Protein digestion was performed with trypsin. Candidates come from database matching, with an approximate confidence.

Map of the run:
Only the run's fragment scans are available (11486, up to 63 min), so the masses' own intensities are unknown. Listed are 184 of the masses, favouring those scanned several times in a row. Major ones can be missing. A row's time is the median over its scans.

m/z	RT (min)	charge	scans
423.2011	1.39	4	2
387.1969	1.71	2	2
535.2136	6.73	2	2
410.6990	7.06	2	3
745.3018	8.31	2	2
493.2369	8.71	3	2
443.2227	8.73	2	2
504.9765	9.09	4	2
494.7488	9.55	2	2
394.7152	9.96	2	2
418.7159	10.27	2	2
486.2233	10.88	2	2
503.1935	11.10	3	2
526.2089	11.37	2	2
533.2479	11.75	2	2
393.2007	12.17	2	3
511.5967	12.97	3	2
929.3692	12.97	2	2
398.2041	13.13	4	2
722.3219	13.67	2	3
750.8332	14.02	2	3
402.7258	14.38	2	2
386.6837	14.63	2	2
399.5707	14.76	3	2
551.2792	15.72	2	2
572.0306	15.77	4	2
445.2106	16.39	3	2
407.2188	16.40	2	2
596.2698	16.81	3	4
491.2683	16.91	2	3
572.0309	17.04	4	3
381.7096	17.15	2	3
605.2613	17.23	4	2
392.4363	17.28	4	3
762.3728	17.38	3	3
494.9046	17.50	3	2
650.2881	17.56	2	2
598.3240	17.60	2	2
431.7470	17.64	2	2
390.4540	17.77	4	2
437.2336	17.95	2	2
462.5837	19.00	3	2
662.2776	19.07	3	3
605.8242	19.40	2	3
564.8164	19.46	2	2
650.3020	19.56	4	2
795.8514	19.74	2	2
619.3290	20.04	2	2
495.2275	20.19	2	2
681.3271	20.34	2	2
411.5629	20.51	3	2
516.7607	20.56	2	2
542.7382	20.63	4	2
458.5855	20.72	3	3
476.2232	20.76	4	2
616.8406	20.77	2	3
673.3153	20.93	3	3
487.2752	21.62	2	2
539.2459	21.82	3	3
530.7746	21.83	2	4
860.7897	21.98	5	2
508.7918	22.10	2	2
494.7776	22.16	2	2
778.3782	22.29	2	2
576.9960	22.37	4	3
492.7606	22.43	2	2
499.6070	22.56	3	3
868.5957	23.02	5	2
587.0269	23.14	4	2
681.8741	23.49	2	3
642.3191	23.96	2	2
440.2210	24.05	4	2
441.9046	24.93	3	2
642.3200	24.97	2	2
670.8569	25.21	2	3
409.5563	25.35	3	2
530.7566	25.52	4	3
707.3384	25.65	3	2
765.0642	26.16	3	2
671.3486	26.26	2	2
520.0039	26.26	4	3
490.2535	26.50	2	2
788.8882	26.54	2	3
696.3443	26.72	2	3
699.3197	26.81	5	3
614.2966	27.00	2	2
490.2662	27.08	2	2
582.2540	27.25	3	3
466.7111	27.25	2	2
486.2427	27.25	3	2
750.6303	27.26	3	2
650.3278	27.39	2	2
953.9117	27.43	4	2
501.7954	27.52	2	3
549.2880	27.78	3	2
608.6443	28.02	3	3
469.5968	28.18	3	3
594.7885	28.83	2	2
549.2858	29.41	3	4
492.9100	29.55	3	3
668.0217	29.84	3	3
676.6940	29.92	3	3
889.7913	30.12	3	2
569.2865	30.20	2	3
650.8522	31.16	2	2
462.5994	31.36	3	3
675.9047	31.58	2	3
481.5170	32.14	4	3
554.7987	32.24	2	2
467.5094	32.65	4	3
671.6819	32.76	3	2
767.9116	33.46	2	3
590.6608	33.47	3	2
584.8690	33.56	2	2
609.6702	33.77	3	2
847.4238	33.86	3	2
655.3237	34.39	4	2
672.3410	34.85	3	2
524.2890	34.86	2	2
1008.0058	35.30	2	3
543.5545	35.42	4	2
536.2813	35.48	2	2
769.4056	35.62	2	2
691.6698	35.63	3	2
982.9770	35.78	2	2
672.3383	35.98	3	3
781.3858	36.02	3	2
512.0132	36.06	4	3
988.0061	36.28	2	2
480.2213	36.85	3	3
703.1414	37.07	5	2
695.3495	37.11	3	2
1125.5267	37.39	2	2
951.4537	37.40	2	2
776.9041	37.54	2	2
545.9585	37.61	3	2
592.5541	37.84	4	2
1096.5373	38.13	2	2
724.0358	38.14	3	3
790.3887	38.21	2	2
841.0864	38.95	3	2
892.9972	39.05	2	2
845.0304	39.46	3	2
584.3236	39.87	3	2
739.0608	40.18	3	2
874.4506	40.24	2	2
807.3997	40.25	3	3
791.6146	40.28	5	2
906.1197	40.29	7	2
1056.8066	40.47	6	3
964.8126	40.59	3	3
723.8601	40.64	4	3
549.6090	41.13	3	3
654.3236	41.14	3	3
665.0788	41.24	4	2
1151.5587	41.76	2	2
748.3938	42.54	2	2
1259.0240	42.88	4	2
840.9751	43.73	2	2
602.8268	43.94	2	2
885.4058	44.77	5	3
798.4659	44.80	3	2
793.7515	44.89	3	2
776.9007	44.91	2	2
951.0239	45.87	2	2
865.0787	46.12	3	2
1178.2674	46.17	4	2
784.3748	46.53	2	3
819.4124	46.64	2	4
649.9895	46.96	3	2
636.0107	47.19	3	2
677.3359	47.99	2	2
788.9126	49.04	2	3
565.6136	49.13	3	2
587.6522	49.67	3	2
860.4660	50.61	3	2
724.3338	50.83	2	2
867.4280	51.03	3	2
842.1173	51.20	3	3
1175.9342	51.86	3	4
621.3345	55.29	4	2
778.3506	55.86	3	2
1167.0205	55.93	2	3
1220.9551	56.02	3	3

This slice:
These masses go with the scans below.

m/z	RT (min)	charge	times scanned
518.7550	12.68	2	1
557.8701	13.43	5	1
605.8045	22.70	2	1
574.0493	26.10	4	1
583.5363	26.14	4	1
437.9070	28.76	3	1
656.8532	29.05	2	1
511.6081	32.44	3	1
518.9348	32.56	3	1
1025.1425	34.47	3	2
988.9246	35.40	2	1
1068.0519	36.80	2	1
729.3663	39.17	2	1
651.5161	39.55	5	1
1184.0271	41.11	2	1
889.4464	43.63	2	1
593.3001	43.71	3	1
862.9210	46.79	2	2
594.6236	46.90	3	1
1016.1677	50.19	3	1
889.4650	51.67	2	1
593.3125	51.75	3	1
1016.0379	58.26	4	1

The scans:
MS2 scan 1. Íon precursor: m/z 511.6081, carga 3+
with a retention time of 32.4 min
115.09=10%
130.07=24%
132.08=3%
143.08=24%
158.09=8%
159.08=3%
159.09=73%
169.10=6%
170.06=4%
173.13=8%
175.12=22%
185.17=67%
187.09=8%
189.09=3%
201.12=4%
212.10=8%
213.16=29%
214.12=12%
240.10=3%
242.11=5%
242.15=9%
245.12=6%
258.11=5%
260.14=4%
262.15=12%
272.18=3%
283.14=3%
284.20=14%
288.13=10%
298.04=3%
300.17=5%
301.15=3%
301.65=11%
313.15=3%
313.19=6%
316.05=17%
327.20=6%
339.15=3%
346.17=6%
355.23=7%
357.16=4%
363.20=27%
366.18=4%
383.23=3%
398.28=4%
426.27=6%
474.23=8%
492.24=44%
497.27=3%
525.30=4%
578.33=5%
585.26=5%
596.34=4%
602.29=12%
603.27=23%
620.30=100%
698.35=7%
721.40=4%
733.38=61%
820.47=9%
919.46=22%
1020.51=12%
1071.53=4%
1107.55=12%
Interpretation: LVAAASTWLQETSR 0.99
Explained peaks: 115.09 is internal AA-28 | 143.08 is internal AA | 158.09 is y(1)-17 | 159.08 is internal AS | 159.09 is imm W | 175.12 is y(1) | 185.17 is a(2) | 189.09 is internal ST | 213.16 is b(2) | 214.12 is internal AAA | 240.10 is internal QE-18 | 242.15 is internal LQ | 245.12 is y(2)-17 | 258.11 is internal QE | 260.14 is internal TW-28 | 262.15 is y(2) | 272.18 is internal WL-28 | 284.20 is b(3) | 288.13 is internal TW | 300.17 is internal WL | 301.15 is internal AAAS | 301.65 is y(5)-18^2 | 313.19 is internal VAAA | 346.17 is y(3)-17 | 355.23 is b(4) | 363.20 is y(3) | 398.28 is a(5) | 426.27 is b(5) | 474.23 is y(4)-18 | 492.24 is y(4) | 596.34 is b(7)-18 | 602.29 is y(5)-18 | 603.27 is y(5)-17 | 620.30 is y(5) | 733.38 is y(6) | 919.46 is y(7) | 1020.51 is y(8) | 1107.55 is y(9)

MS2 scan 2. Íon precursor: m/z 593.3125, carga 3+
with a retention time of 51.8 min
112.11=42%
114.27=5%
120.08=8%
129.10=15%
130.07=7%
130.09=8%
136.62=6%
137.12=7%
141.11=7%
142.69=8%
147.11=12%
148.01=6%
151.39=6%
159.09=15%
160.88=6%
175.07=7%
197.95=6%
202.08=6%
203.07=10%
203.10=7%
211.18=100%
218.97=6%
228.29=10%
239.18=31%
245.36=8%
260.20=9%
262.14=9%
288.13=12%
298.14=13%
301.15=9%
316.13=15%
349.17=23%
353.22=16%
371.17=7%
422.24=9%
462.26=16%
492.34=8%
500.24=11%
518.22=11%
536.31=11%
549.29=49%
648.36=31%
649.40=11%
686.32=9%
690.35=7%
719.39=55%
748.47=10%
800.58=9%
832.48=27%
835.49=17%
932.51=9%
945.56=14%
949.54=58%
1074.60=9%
Interpretation: DSITTWEILAVSLSDK 0.99
Explained peaks: 129.10 is y(1)-18 | 130.09 is y(1)-17 | 147.11 is y(1) | 159.09 is imm W | 175.07 is a(2) | 203.07 is b(2) | 262.14 is y(2) | 298.14 is b(3)-18 | 349.17 is y(3) | 462.26 is y(4) | 500.24 is b(5)-18 | 518.22 is internal TTWE | 549.29 is y(5) | 648.36 is y(6) | 686.32 is b(6)-18 | 719.39 is y(7) | 832.48 is y(8) | 945.56 is y(9) | 1074.60 is y(10)

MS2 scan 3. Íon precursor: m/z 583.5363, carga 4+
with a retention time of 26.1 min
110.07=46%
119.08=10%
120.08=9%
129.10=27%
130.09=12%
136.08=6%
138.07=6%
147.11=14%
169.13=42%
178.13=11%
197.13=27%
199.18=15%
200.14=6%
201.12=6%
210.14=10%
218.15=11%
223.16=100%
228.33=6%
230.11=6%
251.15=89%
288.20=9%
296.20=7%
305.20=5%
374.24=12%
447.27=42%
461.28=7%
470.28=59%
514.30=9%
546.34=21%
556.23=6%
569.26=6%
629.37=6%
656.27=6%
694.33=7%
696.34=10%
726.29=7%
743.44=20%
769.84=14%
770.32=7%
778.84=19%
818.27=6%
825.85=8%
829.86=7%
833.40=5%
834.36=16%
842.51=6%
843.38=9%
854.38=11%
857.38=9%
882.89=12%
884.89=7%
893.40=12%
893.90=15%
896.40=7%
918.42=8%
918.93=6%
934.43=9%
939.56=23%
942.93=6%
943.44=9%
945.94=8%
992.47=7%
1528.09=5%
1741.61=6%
Interpretation: HIPVVTQGSNVQSLTQDDGVAK + a calcium ion in place of two protons (+37.947 Da) (site open) 0.40
Explained peaks: 110.07 is imm H | 129.10 is y(1)-18 | 130.09 is y(1)-17 | 147.11 is y(1) | 169.13 is internal PV-28 | 197.13 is internal PV | 200.14 is y(2)-18 | 201.12 is y(2)-17 | 218.15 is y(2) | 223.16 is a(2) | 230.11 is internal TQ | 251.15 is b(2) | 296.20 is internal PVV | 374.24 is y(4) | 447.27 is b(4) | 546.34 is b(5) | 629.37 is b(6)-18 | 769.84 is y(15)-18^2 | 778.84 is y(15)^2 | 834.36 is y(16)-17^2 | 884.89 is y(17)-17^2 | 893.40 is y(17)^2 | 893.90 is y(17)^2 iso1 | 934.43 is y(18)-17^2 | 942.93 is y(18)^2 | 943.44 is y(18)^2 iso1 | 992.47 is y(19)^2

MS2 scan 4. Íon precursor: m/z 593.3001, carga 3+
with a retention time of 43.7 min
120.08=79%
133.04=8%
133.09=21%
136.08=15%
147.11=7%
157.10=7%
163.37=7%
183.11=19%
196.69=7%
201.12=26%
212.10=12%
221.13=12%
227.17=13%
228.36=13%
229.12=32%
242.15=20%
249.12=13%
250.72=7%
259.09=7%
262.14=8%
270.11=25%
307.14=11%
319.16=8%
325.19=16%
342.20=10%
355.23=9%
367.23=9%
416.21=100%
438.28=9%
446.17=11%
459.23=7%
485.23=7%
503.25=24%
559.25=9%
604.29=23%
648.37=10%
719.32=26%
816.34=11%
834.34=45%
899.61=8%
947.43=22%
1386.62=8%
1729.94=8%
Interpretation: EVLLQTFLDDTSPGDK 0.99
Explained peaks: 120.08 is imm F | 147.11 is y(1) | 201.12 is a(2) | 221.13 is internal TF-28 | 227.17 is internal LL | 229.12 is b(2) | 242.15 is internal LQ | 249.12 is internal TF | 262.14 is y(2) | 270.11 is internal PGD | 319.16 is y(3) | 342.20 is b(3) | 355.23 is internal LLQ | 416.21 is y(4) | 485.23 is y(5)-18 | 503.25 is y(5) | 604.29 is y(6) | 719.32 is y(7) | 816.34 is y(8)-18 | 834.34 is y(8) | 947.43 is y(9)

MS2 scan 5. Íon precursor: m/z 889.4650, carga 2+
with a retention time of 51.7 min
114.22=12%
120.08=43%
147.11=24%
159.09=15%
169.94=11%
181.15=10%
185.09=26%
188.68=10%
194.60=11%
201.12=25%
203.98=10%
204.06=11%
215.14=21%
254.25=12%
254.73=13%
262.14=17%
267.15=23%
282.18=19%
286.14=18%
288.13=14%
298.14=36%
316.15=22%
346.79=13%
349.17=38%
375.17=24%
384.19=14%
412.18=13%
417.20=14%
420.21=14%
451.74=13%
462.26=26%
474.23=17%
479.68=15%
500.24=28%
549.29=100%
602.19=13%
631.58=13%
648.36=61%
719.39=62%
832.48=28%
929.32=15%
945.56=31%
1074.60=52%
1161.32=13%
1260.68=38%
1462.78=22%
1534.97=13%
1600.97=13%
The same neutral mass as scan 2, at another charge and at about the same time. Shared peaks include that scan's y(3), y(4), y(5), y(6), y(7), y(8), y(9) and y(10).
Interpretation: DSITTWEILAVSLSDK 0.99
Explained peaks: 147.11 is y(1) | 159.09 is imm W | 201.12 is internal SI | 215.14 is internal IT | 262.14 is y(2) | 288.13 is internal TW | 298.14 is b(3)-18 | 316.15 is b(3) | 349.17 is y(3) | 417.20 is b(4) | 462.26 is y(4) | 500.24 is b(5)-18 | 549.29 is y(5) | 648.36 is y(6) | 719.39 is y(7) | 832.48 is y(8) | 945.56 is y(9) | 1074.60 is y(10) | 1260.68 is y(11) | 1462.78 is y(13)

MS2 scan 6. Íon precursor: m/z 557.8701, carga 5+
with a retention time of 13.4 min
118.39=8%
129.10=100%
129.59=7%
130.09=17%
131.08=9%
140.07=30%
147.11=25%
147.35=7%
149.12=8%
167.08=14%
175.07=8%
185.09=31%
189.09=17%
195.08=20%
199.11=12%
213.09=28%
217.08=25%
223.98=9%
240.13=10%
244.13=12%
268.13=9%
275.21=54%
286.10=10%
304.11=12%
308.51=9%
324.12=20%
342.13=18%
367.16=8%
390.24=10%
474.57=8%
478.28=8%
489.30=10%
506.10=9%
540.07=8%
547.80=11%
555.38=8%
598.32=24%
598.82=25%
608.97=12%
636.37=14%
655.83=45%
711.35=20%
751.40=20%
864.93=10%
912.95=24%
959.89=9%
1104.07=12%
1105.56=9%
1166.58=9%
Interpretation: ETEASSEVKPTSTQDTSQKDFVDKK 0.90
Explained peaks: 129.10 is y(1)-18 | 129.59 is y(2)-17^2 | 130.09 is y(1)-17 | 147.11 is y(1) | 175.07 is internal SS | 189.09 is internal TS | 199.11 is internal PT | 213.09 is b(2)-18 | 217.08 is internal SE | 244.13 is internal KD | 275.21 is y(2) | 286.10 is internal SSE-18 | 304.11 is internal SSE | 342.13 is b(3)-18 | 390.24 is y(3) | 489.30 is y(4) | 547.80 is y(9)^2 | 598.32 is y(10)^2 | 598.82 is y(10)^2 iso1 | 608.97 is y(16)^3 | 636.37 is y(5) | 655.83 is y(11)^2 | 711.35 is y(12)-17^2 | 751.40 is y(6) | 912.95 is y(16)^2

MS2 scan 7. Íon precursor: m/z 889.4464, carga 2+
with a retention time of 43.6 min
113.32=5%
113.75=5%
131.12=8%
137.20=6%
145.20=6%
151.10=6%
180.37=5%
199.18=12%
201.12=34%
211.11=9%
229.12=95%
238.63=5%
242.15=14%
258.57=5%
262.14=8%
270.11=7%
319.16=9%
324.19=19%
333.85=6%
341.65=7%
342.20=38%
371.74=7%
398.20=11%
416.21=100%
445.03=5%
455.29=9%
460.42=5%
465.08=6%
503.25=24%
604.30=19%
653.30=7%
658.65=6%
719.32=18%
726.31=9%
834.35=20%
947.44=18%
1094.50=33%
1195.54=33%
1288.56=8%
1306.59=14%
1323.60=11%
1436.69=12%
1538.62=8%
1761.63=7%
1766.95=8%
Same neutral mass as scan 4, in a different charge state and at about the same time. Recurring here: scan 4's y(2), y(3), y(4), y(5), y(6), y(7), y(8) and y(9).
Interpretation: EVLLQTFLDDTSPGDK 0.99
Explained peaks: 201.12 is a(2) | 211.11 is b(2)-18 | 229.12 is b(2) | 242.15 is internal LQ | 262.14 is y(2) | 270.11 is internal PGD | 319.16 is y(3) | 324.19 is b(3)-18 | 342.20 is b(3) | 398.20 is y(4)-18 | 416.21 is y(4) | 455.29 is b(4) | 503.25 is y(5) | 604.30 is y(6) | 653.30 is y(12)-18^2 | 719.32 is y(7) | 834.35 is y(8) | 947.44 is y(9) | 1094.50 is y(10) | 1195.54 is y(11) | 1306.59 is y(12)-17 | 1323.60 is y(12) | 1436.69 is y(13)

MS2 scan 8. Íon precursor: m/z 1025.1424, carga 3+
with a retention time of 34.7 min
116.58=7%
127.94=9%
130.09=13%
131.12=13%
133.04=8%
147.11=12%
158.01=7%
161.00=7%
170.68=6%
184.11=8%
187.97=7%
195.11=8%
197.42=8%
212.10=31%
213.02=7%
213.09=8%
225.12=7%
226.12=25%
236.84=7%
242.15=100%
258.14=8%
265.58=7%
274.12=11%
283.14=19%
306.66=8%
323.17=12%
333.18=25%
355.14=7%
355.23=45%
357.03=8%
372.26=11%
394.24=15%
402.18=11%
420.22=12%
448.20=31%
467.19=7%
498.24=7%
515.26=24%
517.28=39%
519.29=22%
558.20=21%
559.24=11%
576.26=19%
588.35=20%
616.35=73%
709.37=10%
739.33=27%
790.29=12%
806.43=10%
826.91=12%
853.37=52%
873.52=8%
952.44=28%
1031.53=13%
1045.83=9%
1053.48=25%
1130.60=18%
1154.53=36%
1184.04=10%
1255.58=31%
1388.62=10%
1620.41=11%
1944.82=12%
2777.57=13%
Interpretation: IQLC[Carbamidomethyl]PPPPQVPNAC[Carbamidomethyl]DMTTTVNYQDGEK 0.99
Explained peaks: 130.09 is y(1)-17 | 133.04 is imm C(cam) | 147.11 is y(1) | 184.11 is internal PN-28 | 195.11 is internal PP | 212.10 is internal PN | 225.12 is b(2)-17 | 226.12 is internal PQ | 242.15 is b(2) | 258.14 is y(2)-18 | 274.12 is internal LC[Carbamidomethyl] | 283.14 is internal PNA | 323.17 is internal PPQ | 333.18 is y(3) | 355.14 is internal C[Carbamidomethyl]PP | 355.23 is b(3) | 402.18 is internal QLC[Carbamidomethyl] | 420.22 is internal PPPQ | 448.20 is y(4) | 498.24 is b(4)-17 | 515.26 is b(4) | 517.28 is internal PPPPQ | 519.29 is internal PPPQV | 558.20 is internal PNAC[Carbamidomethyl]D | 559.24 is y(5)-17 | 576.26 is y(5) | 616.35 is internal PPPPQV | 709.37 is b(6) | 739.33 is y(6) | 806.43 is b(7) | 853.37 is y(7) | 952.44 is y(8) | 1031.53 is b(9) | 1053.48 is y(9) | 1130.60 is b(10) | 1154.53 is y(10) | 1255.58 is y(11)

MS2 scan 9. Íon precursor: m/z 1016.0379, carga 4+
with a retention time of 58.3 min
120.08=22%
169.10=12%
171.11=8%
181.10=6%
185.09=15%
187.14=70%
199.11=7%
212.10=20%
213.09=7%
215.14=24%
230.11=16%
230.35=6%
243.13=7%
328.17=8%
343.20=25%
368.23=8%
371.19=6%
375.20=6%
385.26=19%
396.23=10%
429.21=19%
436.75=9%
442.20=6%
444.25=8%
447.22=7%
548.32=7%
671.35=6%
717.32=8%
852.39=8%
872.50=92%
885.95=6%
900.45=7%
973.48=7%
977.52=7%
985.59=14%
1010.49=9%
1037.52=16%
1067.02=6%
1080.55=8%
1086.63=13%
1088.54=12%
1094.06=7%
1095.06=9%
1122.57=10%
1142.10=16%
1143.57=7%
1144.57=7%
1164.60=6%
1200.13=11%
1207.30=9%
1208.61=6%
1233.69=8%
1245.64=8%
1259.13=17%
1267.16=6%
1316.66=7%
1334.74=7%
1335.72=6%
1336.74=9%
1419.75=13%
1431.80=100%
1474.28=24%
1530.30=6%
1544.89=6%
Interpretation: TIQTPALNFQPLGFHLPSQEFQIPTFTIPNLYPLR, carrying a sodium ion in place of a proton (+21.982 Da) at an undetermined site 0.40
Explained peaks: 120.08 is imm F | 169.10 is internal PA | 171.11 is internal LG | 181.10 is internal TP-18 | 185.09 is internal PS | 187.14 is a(2) | 199.11 is internal TP | 212.10 is internal PN | 215.14 is b(2) | 230.11 is internal QT | 343.20 is b(3) | 368.23 is y(3)-17 | 375.20 is internal LNF | 385.26 is y(3) | 396.23 is internal PALN | 436.75 is y(7)^2 | 444.25 is b(4) | 447.22 is internal PTFT | 548.32 is y(4) | 671.35 is internal PALNFQ | 872.50 is y(7) | 977.52 is y(16)-17^2 | 985.59 is y(8) | 1086.63 is y(9) | 1142.10 is y(19)^2 | 1233.69 is y(10) | 1259.13 is b(22)^2 | 1267.16 is y(21)^2 | 1334.74 is y(11) | 1431.80 is y(12) | 1474.28 is y(25)^2 | 1544.89 is y(13)

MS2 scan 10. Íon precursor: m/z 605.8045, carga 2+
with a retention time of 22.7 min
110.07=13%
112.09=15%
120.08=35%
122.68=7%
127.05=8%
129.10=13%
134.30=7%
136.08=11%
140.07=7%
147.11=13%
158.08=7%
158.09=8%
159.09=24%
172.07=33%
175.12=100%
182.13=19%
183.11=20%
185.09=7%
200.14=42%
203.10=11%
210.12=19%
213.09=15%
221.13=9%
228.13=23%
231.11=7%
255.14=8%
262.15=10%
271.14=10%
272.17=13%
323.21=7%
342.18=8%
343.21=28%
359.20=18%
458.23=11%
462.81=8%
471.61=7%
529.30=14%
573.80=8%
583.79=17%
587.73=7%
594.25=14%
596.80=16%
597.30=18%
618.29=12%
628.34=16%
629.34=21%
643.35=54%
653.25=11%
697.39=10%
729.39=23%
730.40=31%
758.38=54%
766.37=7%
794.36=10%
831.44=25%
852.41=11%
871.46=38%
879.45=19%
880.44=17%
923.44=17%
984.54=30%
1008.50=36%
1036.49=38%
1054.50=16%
Interpretation: GNVATEISIER + a sodium ion in place of a proton (+21.982 Da) (site open) 0.90
Explained peaks: 112.09 is imm R-17 | 158.09 is y(1)-17 | 172.07 is b(2) | 175.12 is y(1) | 271.14 is b(3) | 342.18 is b(4) | 594.25 is b(6) | 596.80 is precursor-18^2 | 597.30 is precursor-18^2 iso1 | 766.37 is a(8) | 794.36 is b(8) | 852.41 is y(7)-17 | 923.44 is y(8)-17 | 1008.50 is a(10) | 1036.49 is b(10)

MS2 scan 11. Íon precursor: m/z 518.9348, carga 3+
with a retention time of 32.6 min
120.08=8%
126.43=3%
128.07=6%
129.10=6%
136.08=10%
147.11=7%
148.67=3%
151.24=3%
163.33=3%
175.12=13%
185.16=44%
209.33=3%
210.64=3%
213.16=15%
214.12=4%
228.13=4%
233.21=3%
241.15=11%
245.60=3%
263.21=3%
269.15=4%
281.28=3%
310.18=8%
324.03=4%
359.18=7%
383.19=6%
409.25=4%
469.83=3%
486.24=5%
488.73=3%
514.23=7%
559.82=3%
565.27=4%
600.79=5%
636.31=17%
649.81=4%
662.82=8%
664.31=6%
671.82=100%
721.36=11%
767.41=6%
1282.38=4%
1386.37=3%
Interpretation: LVAAASTWLQETSR with a sodium ion in place of a proton (+21.982 Da); the site is not settled 0.40
Explained peaks: 175.12 is y(1) | 185.16 is a(2) | 213.16 is b(2) | 214.12 is internal AAA | 565.27 is y(9)^2 | 600.79 is y(10)^2 | 636.31 is y(11)^2 | 662.82 is y(12)-18^2 | 671.82 is y(12)^2 | 721.36 is y(13)^2

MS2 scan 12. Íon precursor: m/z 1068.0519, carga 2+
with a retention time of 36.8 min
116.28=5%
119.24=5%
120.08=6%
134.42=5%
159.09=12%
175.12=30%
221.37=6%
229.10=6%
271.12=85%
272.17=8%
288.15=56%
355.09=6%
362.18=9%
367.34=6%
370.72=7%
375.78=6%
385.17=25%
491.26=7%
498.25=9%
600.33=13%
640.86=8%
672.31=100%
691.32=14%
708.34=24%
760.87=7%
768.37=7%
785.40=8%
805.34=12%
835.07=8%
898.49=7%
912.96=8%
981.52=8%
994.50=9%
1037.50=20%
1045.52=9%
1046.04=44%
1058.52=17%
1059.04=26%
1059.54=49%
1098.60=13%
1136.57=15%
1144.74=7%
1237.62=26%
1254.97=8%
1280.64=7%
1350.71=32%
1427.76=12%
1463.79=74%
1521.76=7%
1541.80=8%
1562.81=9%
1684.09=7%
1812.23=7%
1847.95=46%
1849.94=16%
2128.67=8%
Interpretation: MRPATDILTVTVENSQGFR 0.99
Explained peaks: 120.08 is imm F | 175.12 is y(1) | 271.12 is b(2)-17 | 288.15 is b(2) | 362.18 is y(3)-17 | 385.17 is internal PATD | 491.26 is b(9)-18^2 | 498.25 is internal PATDI | 600.33 is b(11)^2 | 640.86 is b(12)-18^2 | 672.31 is b(6) | 691.32 is y(6)-17 | 708.34 is y(6) | 768.37 is b(7)-17 | 785.40 is b(7) | 898.49 is b(8) | 981.52 is b(9)-18 | 1037.50 is y(9) | 1059.04 is precursor-18^2 | 1059.54 is precursor-17^2 | 1098.60 is b(10) | 1136.57 is y(10) | 1237.62 is y(11) | 1350.71 is y(12) | 1427.76 is b(13) | 1463.79 is y(13) | 1541.80 is b(14) | 1847.95 is y(17)

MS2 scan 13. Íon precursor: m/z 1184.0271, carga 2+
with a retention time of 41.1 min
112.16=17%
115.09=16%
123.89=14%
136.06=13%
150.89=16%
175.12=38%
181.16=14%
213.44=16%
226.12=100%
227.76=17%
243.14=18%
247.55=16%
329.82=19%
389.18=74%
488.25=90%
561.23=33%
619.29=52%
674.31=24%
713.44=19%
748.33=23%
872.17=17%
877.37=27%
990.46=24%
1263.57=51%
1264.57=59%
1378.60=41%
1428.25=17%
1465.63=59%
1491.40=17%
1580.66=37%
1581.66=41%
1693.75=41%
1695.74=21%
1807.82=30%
Interpretation: GDPQYLLDSN[Deamidated]SWIEEMPSER 0.98
Explained peaks: 175.12 is y(1) | 226.12 is internal PQ | 389.18 is internal PQY | 488.25 is y(4) | 561.23 is b(5) | 619.29 is y(5) | 674.31 is b(6) | 748.33 is y(6) | 877.37 is y(7) | 990.46 is y(8) | 1263.57 is y(10) | 1264.57 is y(10) iso1 | 1378.60 is y(11) | 1465.63 is y(12) | 1580.66 is y(13) | 1581.66 is y(13) iso1 | 1693.75 is y(14)

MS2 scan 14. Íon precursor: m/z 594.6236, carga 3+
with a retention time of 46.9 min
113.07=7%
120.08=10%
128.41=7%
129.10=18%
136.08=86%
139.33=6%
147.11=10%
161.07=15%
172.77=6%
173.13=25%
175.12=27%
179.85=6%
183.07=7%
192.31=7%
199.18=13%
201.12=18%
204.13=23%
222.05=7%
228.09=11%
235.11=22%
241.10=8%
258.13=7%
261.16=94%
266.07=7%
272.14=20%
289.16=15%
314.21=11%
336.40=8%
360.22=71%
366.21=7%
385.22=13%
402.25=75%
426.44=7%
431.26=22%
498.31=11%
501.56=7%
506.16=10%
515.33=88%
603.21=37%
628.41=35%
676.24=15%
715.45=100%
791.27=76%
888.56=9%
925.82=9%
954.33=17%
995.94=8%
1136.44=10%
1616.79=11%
Interpretation: [Carbamidomethyl]-MPC[Carbamidomethyl]TEDYLSLILNR 0.65 or MPC[Carbamidomethyl]TE[Carbamidomethyl]DYLSLILNR 0.05
These differ only in where the modification sits.
Explained peaks for the leading candidate: 136.08 is imm Y | 161.07 is a(1) | 173.13 is internal LS-28 | 175.12 is y(1) | 201.12 is internal LS | 258.13 is a(2) | 272.14 is y(2)-17 | 289.16 is y(2) | 314.21 is internal LSL | 385.22 is y(3)-17 | 402.25 is y(3) | 498.31 is y(4)-17 | 506.16 is internal C[Carbamidomethyl]TED | 515.33 is y(4) | 603.21 is internal PC[Carbamidomethyl]TED | 628.41 is y(5) | 676.24 is b(5) | 715.45 is y(6) | 791.27 is b(6) | 954.33 is b(7) | 1136.44 is b(9)-18

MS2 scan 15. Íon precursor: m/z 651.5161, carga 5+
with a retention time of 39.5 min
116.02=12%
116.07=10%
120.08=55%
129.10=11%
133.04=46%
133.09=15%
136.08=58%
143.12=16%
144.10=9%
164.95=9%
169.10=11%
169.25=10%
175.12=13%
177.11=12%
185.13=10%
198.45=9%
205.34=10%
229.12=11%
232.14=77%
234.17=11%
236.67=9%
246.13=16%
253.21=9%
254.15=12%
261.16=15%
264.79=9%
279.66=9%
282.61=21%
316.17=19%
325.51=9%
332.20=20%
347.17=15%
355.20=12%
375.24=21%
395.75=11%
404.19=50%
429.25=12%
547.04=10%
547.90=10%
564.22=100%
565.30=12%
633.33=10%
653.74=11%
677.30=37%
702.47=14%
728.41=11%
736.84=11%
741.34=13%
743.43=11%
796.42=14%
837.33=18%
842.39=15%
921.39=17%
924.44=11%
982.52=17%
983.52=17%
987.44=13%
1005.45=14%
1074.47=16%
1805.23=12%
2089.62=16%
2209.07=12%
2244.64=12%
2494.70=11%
Interpretation: VSVQLEASPAFLAVPEKEQETYC[Carbamidomethyl]IC[Carbamidomethyl]GN[Deamidated]GR 0.90
Explained peaks: 120.08 is imm F | 133.04 is imm C(cam) | 136.08 is imm Y | 169.10 is b(2)-18 | 175.12 is y(1) | 185.13 is internal LA | 232.14 is y(2) | 261.16 is internal FL | 282.61 is y(5)^2 | 316.17 is internal PAF | 332.20 is internal AFL | 347.17 is y(3) | 355.20 is internal PEK | 404.19 is y(4) | 429.25 is internal PAFL | 564.22 is y(5) | 677.30 is y(6) | 741.34 is internal PEKEQE | 796.42 is b(8)-18 | 837.33 is y(7) | 921.39 is y(15)^2 | 982.52 is b(10) | 983.52 is b(10) iso1

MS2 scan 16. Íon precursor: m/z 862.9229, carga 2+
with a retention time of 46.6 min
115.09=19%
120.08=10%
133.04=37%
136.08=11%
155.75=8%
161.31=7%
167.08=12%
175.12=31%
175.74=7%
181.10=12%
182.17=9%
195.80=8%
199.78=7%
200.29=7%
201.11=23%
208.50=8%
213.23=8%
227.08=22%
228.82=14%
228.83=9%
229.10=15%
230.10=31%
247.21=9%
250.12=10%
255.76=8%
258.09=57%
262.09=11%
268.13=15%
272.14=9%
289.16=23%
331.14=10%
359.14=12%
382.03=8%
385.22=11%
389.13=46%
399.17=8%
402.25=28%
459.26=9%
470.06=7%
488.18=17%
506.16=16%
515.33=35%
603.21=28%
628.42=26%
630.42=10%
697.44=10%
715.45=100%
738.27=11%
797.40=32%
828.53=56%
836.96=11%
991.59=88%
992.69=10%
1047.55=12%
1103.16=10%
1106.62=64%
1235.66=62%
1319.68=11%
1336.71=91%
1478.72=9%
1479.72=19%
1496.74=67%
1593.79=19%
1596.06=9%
Interpretation: MPC[Carbamidomethyl]TEDYLSLILNR 0.99
Explained peaks: 133.04 is imm C(cam) | 136.08 is imm Y | 175.12 is y(1) | 201.11 is a(2) | 229.10 is b(2) | 230.10 is internal PC[Carbamidomethyl]-28 | 258.09 is internal PC[Carbamidomethyl] | 262.09 is internal C[Carbamidomethyl]T | 272.14 is y(2)-17 | 289.16 is y(2) | 359.14 is internal PC[Carbamidomethyl]T | 385.22 is y(3)-17 | 389.13 is b(3) | 402.25 is y(3) | 488.18 is internal PC[Carbamidomethyl]TE | 506.16 is internal C[Carbamidomethyl]TED | 515.33 is y(4) | 603.21 is internal PC[Carbamidomethyl]TED | 628.42 is y(5) | 697.44 is y(6)-18 | 715.45 is y(6) | 797.40 is y(13)^2 | 828.53 is y(7) | 991.59 is y(8) | 1106.62 is y(9) | 1235.66 is y(10) | 1319.68 is y(11)-17 | 1336.71 is y(11) | 1478.72 is y(12)-18 | 1479.72 is y(12)-17 | 1496.74 is y(12) | 1593.79 is y(13)

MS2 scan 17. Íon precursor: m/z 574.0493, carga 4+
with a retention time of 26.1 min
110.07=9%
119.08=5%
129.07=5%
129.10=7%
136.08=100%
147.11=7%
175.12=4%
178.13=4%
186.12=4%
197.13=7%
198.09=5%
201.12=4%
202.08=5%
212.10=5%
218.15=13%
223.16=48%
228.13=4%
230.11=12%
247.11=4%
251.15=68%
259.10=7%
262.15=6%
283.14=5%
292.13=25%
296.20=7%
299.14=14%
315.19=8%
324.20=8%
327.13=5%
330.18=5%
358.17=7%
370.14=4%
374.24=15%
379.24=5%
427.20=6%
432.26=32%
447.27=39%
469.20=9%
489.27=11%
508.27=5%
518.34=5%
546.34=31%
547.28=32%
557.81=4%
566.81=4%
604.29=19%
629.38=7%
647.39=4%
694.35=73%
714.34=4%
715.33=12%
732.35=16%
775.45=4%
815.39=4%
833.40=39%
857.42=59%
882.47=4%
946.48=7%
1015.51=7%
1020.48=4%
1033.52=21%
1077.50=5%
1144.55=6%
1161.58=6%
Interpretation: HIPVVTQGSNVQSLTQDDGVAK 0.99
Explained peaks: 110.07 is imm H | 129.10 is y(1)-18 | 147.11 is y(1) | 197.13 is internal PV | 201.12 is y(2)-17 | 202.08 is internal SN | 212.10 is internal TQ-18 | 218.15 is y(2) | 223.16 is a(2) | 228.13 is internal VQ | 230.11 is internal TQ | 251.15 is b(2) | 259.10 is internal GSN | 296.20 is internal PVV | 315.19 is b(6)-18^2 | 324.20 is b(6)^2 | 358.17 is internal GSNV | 374.24 is y(4) | 447.27 is b(4) | 489.27 is y(5) | 508.27 is b(10)-18^2 | 518.34 is a(5) | 546.34 is b(5) | 557.81 is b(11)-18^2 | 566.81 is b(11)^2 | 604.29 is y(6) | 629.38 is b(6)-18 | 647.39 is b(6) | 714.34 is y(7)-18 | 715.33 is y(7)-17 | 732.35 is y(7) | 775.45 is b(7) | 815.39 is y(8)-18 | 833.40 is y(8) | 946.48 is y(9) | 1015.51 is y(10)-18 | 1033.52 is y(10) | 1144.55 is y(11)-17 | 1161.58 is y(11)
Likely interfering peptide: AGYYFDGISR, charge 2, m/z 574.77; its peaks: 129.07 is b(2) | 175.12 is y(1) | 262.15 is y(2) | 292.13 is b(3) | 432.26 is y(4) | 547.28 is y(5) | 694.35 is y(6) | 857.42 is y(7) | 1020.48 is y(8) | 1077.50 is y(9)

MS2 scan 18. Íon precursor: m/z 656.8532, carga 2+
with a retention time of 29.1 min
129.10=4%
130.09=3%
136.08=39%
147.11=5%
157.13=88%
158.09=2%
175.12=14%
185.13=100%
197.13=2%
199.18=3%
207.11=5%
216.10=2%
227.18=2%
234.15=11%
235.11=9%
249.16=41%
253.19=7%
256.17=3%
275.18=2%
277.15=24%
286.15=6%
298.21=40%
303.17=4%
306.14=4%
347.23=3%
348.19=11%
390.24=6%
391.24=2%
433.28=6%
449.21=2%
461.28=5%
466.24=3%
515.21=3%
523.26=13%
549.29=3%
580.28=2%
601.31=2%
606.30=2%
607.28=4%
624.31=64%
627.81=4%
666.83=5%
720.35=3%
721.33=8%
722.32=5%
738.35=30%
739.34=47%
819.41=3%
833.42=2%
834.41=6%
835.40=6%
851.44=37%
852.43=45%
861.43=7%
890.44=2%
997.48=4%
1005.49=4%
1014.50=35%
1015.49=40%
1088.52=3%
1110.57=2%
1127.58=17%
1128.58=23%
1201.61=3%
Interpretation: AILYLNTGYQR at M+1 0.80 or AILYLN[Deamidated]TGYQR 0.10
The 1 Da shift has two readings: isotope or deamidation.
Explained peaks for the leading candidate: 136.08 is imm Y | 157.13 is a(2) | 158.09 is y(1)-17 | 175.12 is y(1) | 185.13 is b(2) | 199.18 is internal IL-28 | 216.10 is internal NT | 227.18 is internal IL | 249.16 is internal LY-28 | 277.15 is internal LY | 286.15 is y(2)-17 | 298.21 is b(3) | 390.24 is internal ILY | 433.28 is a(4) | 449.21 is y(3)-17 | 461.28 is b(4) | 466.24 is y(3) | 523.26 is y(4) | 606.30 is y(5)-18 | 607.28 is y(5)-17 | 624.31 is y(5) | 720.35 is y(6)-18 | 721.33 is y(6)-17 | 738.35 is y(6) | 833.42 is y(7)-18 | 834.41 is y(7)-17 | 851.44 is y(7) | 997.48 is y(8)-17 | 1014.50 is y(8) | 1127.58 is y(9) | 1128.58 is y(9) iso1

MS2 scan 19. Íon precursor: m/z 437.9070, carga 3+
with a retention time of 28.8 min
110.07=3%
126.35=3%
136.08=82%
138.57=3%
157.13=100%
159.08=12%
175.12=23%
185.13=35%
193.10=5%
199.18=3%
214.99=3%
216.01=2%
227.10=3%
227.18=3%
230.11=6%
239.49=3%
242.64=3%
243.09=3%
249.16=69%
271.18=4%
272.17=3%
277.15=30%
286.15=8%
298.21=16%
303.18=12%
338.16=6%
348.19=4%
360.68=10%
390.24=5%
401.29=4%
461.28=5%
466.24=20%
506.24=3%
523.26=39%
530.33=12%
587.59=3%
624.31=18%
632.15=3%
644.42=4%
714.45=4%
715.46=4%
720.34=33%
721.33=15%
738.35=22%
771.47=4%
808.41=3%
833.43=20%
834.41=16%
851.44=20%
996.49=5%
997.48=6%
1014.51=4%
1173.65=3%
Interpretation: AILYLNTGYQR 0.99
Explained peaks: 136.08 is imm Y | 157.13 is a(2) | 175.12 is y(1) | 185.13 is b(2) | 199.18 is internal IL-28 | 227.18 is internal IL | 249.16 is internal LY-28 | 277.15 is internal LY | 286.15 is y(2)-17 | 298.21 is b(3) | 303.18 is y(2) | 360.68 is y(6)-18^2 | 390.24 is internal ILY | 461.28 is b(4) | 466.24 is y(3) | 506.24 is y(4)-17 | 523.26 is y(4) | 624.31 is y(5) | 720.34 is y(6)-18 | 721.33 is y(6)-17 | 738.35 is y(6) | 833.43 is y(7)-18 | 834.41 is y(7)-17 | 851.44 is y(7) | 996.49 is y(8)-18 | 997.48 is y(8)-17 | 1014.51 is y(8)
Likely interfering peptide: TGALELLR, charge 2, m/z 436.76; its peaks: 159.08 is b(2) | 230.11 is b(3) | 401.29 is y(3) | 530.33 is y(4) | 714.45 is y(6) | 771.47 is y(7)

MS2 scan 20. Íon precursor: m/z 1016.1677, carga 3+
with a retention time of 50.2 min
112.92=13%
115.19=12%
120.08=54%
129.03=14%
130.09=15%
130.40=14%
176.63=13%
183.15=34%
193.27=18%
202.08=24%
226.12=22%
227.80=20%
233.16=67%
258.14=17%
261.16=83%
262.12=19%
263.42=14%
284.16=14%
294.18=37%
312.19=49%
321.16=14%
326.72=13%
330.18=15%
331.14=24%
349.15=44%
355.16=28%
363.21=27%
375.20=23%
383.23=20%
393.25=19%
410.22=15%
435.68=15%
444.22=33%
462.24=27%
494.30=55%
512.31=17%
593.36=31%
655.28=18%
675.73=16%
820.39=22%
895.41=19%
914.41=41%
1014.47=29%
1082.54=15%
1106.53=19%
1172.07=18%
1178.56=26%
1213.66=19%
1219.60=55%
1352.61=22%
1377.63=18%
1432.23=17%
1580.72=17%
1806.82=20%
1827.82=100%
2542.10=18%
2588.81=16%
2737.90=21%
Interpretation: LFNSFPITVTVPQEVSSPNFMENVAEK plus a sodium ion in place of a proton (+21.982 Da), site not determined 0.40
Explained peaks: 120.08 is imm F | 130.09 is y(1)-17 | 202.08 is internal NS | 226.12 is internal PQ | 233.16 is a(2) | 258.14 is y(2)-18 | 261.16 is b(2) | 262.12 is internal FN | 294.18 is internal PIT-18 | 312.19 is internal PIT | 331.14 is internal FNS-18 | 349.15 is internal FNS | 375.20 is b(3) | 444.22 is b(4)-18 | 462.24 is b(4) | 512.31 is internal PITVT | 820.39 is y(7) | 914.41 is y(16)^2 | 1014.47 is y(18)^2 | 1178.56 is y(10) | 1219.60 is y(22)^2 | 1352.61 is y(12) | 1827.82 is y(16)

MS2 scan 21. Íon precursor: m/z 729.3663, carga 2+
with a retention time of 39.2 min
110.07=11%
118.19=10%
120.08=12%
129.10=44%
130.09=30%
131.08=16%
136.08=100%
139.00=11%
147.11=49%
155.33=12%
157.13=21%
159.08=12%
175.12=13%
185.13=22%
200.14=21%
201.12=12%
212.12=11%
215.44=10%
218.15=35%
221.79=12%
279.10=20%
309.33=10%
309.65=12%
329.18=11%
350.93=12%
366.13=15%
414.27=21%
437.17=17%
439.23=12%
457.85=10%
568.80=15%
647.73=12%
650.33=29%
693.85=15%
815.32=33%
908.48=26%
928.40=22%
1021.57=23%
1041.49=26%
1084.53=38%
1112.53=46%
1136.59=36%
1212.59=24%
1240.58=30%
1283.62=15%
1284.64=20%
Interpretation: unknown

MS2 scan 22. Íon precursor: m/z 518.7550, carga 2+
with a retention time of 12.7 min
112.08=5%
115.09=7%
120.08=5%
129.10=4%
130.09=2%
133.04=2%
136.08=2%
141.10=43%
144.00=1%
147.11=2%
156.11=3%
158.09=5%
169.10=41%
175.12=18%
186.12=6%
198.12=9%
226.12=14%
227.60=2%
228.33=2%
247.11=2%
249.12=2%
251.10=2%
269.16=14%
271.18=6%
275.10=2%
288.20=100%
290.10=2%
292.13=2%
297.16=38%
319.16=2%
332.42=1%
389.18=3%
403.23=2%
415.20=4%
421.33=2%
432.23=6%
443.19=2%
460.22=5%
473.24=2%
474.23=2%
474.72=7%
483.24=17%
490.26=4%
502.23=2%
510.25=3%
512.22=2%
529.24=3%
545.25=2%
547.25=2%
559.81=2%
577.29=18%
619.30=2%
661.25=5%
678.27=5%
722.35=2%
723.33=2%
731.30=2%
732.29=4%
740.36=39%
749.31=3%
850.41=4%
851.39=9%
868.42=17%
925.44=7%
Interpretation: KGEADTM[Oxidation]LR 0.80
Explained peaks: 158.09 is y(1)-17 | 169.10 is b(2)-17 | 175.12 is y(1) | 186.12 is b(2) | 271.18 is y(2)-17 | 288.20 is y(2) | 297.16 is b(3)-18 | 510.25 is precursor-17^2 | 722.35 is y(6) | 731.30 is b(7)-18 | 732.29 is b(7)-17 | 749.31 is b(7) | 851.39 is y(7)

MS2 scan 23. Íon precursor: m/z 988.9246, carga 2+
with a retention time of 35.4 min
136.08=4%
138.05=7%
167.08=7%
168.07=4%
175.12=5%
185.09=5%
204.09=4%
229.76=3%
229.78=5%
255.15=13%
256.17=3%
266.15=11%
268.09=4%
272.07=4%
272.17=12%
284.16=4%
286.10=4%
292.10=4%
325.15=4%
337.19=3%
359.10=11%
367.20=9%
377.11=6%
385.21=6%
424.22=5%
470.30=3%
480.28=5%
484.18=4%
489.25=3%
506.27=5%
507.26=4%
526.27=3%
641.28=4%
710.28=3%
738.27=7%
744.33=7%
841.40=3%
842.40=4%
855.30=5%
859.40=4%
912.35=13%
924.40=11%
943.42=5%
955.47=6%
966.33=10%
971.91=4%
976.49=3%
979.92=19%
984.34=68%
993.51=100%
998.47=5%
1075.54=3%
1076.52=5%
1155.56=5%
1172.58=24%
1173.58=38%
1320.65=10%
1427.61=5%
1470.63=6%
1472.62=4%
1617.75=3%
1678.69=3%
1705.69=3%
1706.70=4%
Interpretation: not identified

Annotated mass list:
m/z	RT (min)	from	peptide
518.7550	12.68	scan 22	KGEADTM[Oxidation]LR (uncertain)
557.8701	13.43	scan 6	ETEASSEVKPTSTQDTSQKDFVDKK
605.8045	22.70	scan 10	GNVATEISIER + a sodium ion in place of a proton (+21.982 Da) (site open)
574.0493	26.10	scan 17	HIPVVTQGSNVQSLTQDDGVAK
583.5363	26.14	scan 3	HIPVVTQGSNVQSLTQDDGVAK and a calcium ion in place of two protons (+37.947 Da), position not fixed by the fragments (only a guess)
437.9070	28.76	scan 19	AILYLNTGYQR
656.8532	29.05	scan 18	AILYLNTGYQR at M+1 (uncertain)
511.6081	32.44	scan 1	LVAAASTWLQETSR
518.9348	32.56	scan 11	LVAAASTWLQETSR and a sodium ion in place of a proton (+21.982 Da), position not fixed by the fragments (only a guess)
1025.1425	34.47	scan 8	IQLC[Carbamidomethyl]PPPPQVPNAC[Carbamidomethyl]DMTTTVNYQDGEK
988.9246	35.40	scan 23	unknown
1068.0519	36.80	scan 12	MRPATDILTVTVENSQGFR
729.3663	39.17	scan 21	unknown
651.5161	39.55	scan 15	VSVQLEASPAFLAVPEKEQETYC[Carbamidomethyl]IC[Carbamidomethyl]GN[Deamidated]GR
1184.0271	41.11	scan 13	GDPQYLLDSN[Deamidated]SWIEEMPSER
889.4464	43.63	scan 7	EVLLQTFLDDTSPGDK
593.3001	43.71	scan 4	EVLLQTFLDDTSPGDK
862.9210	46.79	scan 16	MPC[Carbamidomethyl]TEDYLSLILNR
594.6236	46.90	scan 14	[Carbamidomethyl]-MPC[Carbamidomethyl]TEDYLSLILNR (uncertain)
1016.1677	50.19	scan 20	LFNSFPITVTVPQEVSSPNFMENVAEK with a sodium ion in place of a proton (+21.982 Da) (unlocalised) (only a guess)
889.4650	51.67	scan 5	DSITTWEILAVSLSDK
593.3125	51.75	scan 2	DSITTWEILAVSLSDK
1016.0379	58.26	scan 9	TIQTPALNFQPLGFHLPSQEFQIPTFTIPNLYPLR and a sodium ion in place of a proton (+21.982 Da), position not fixed by the fragments (only a guess)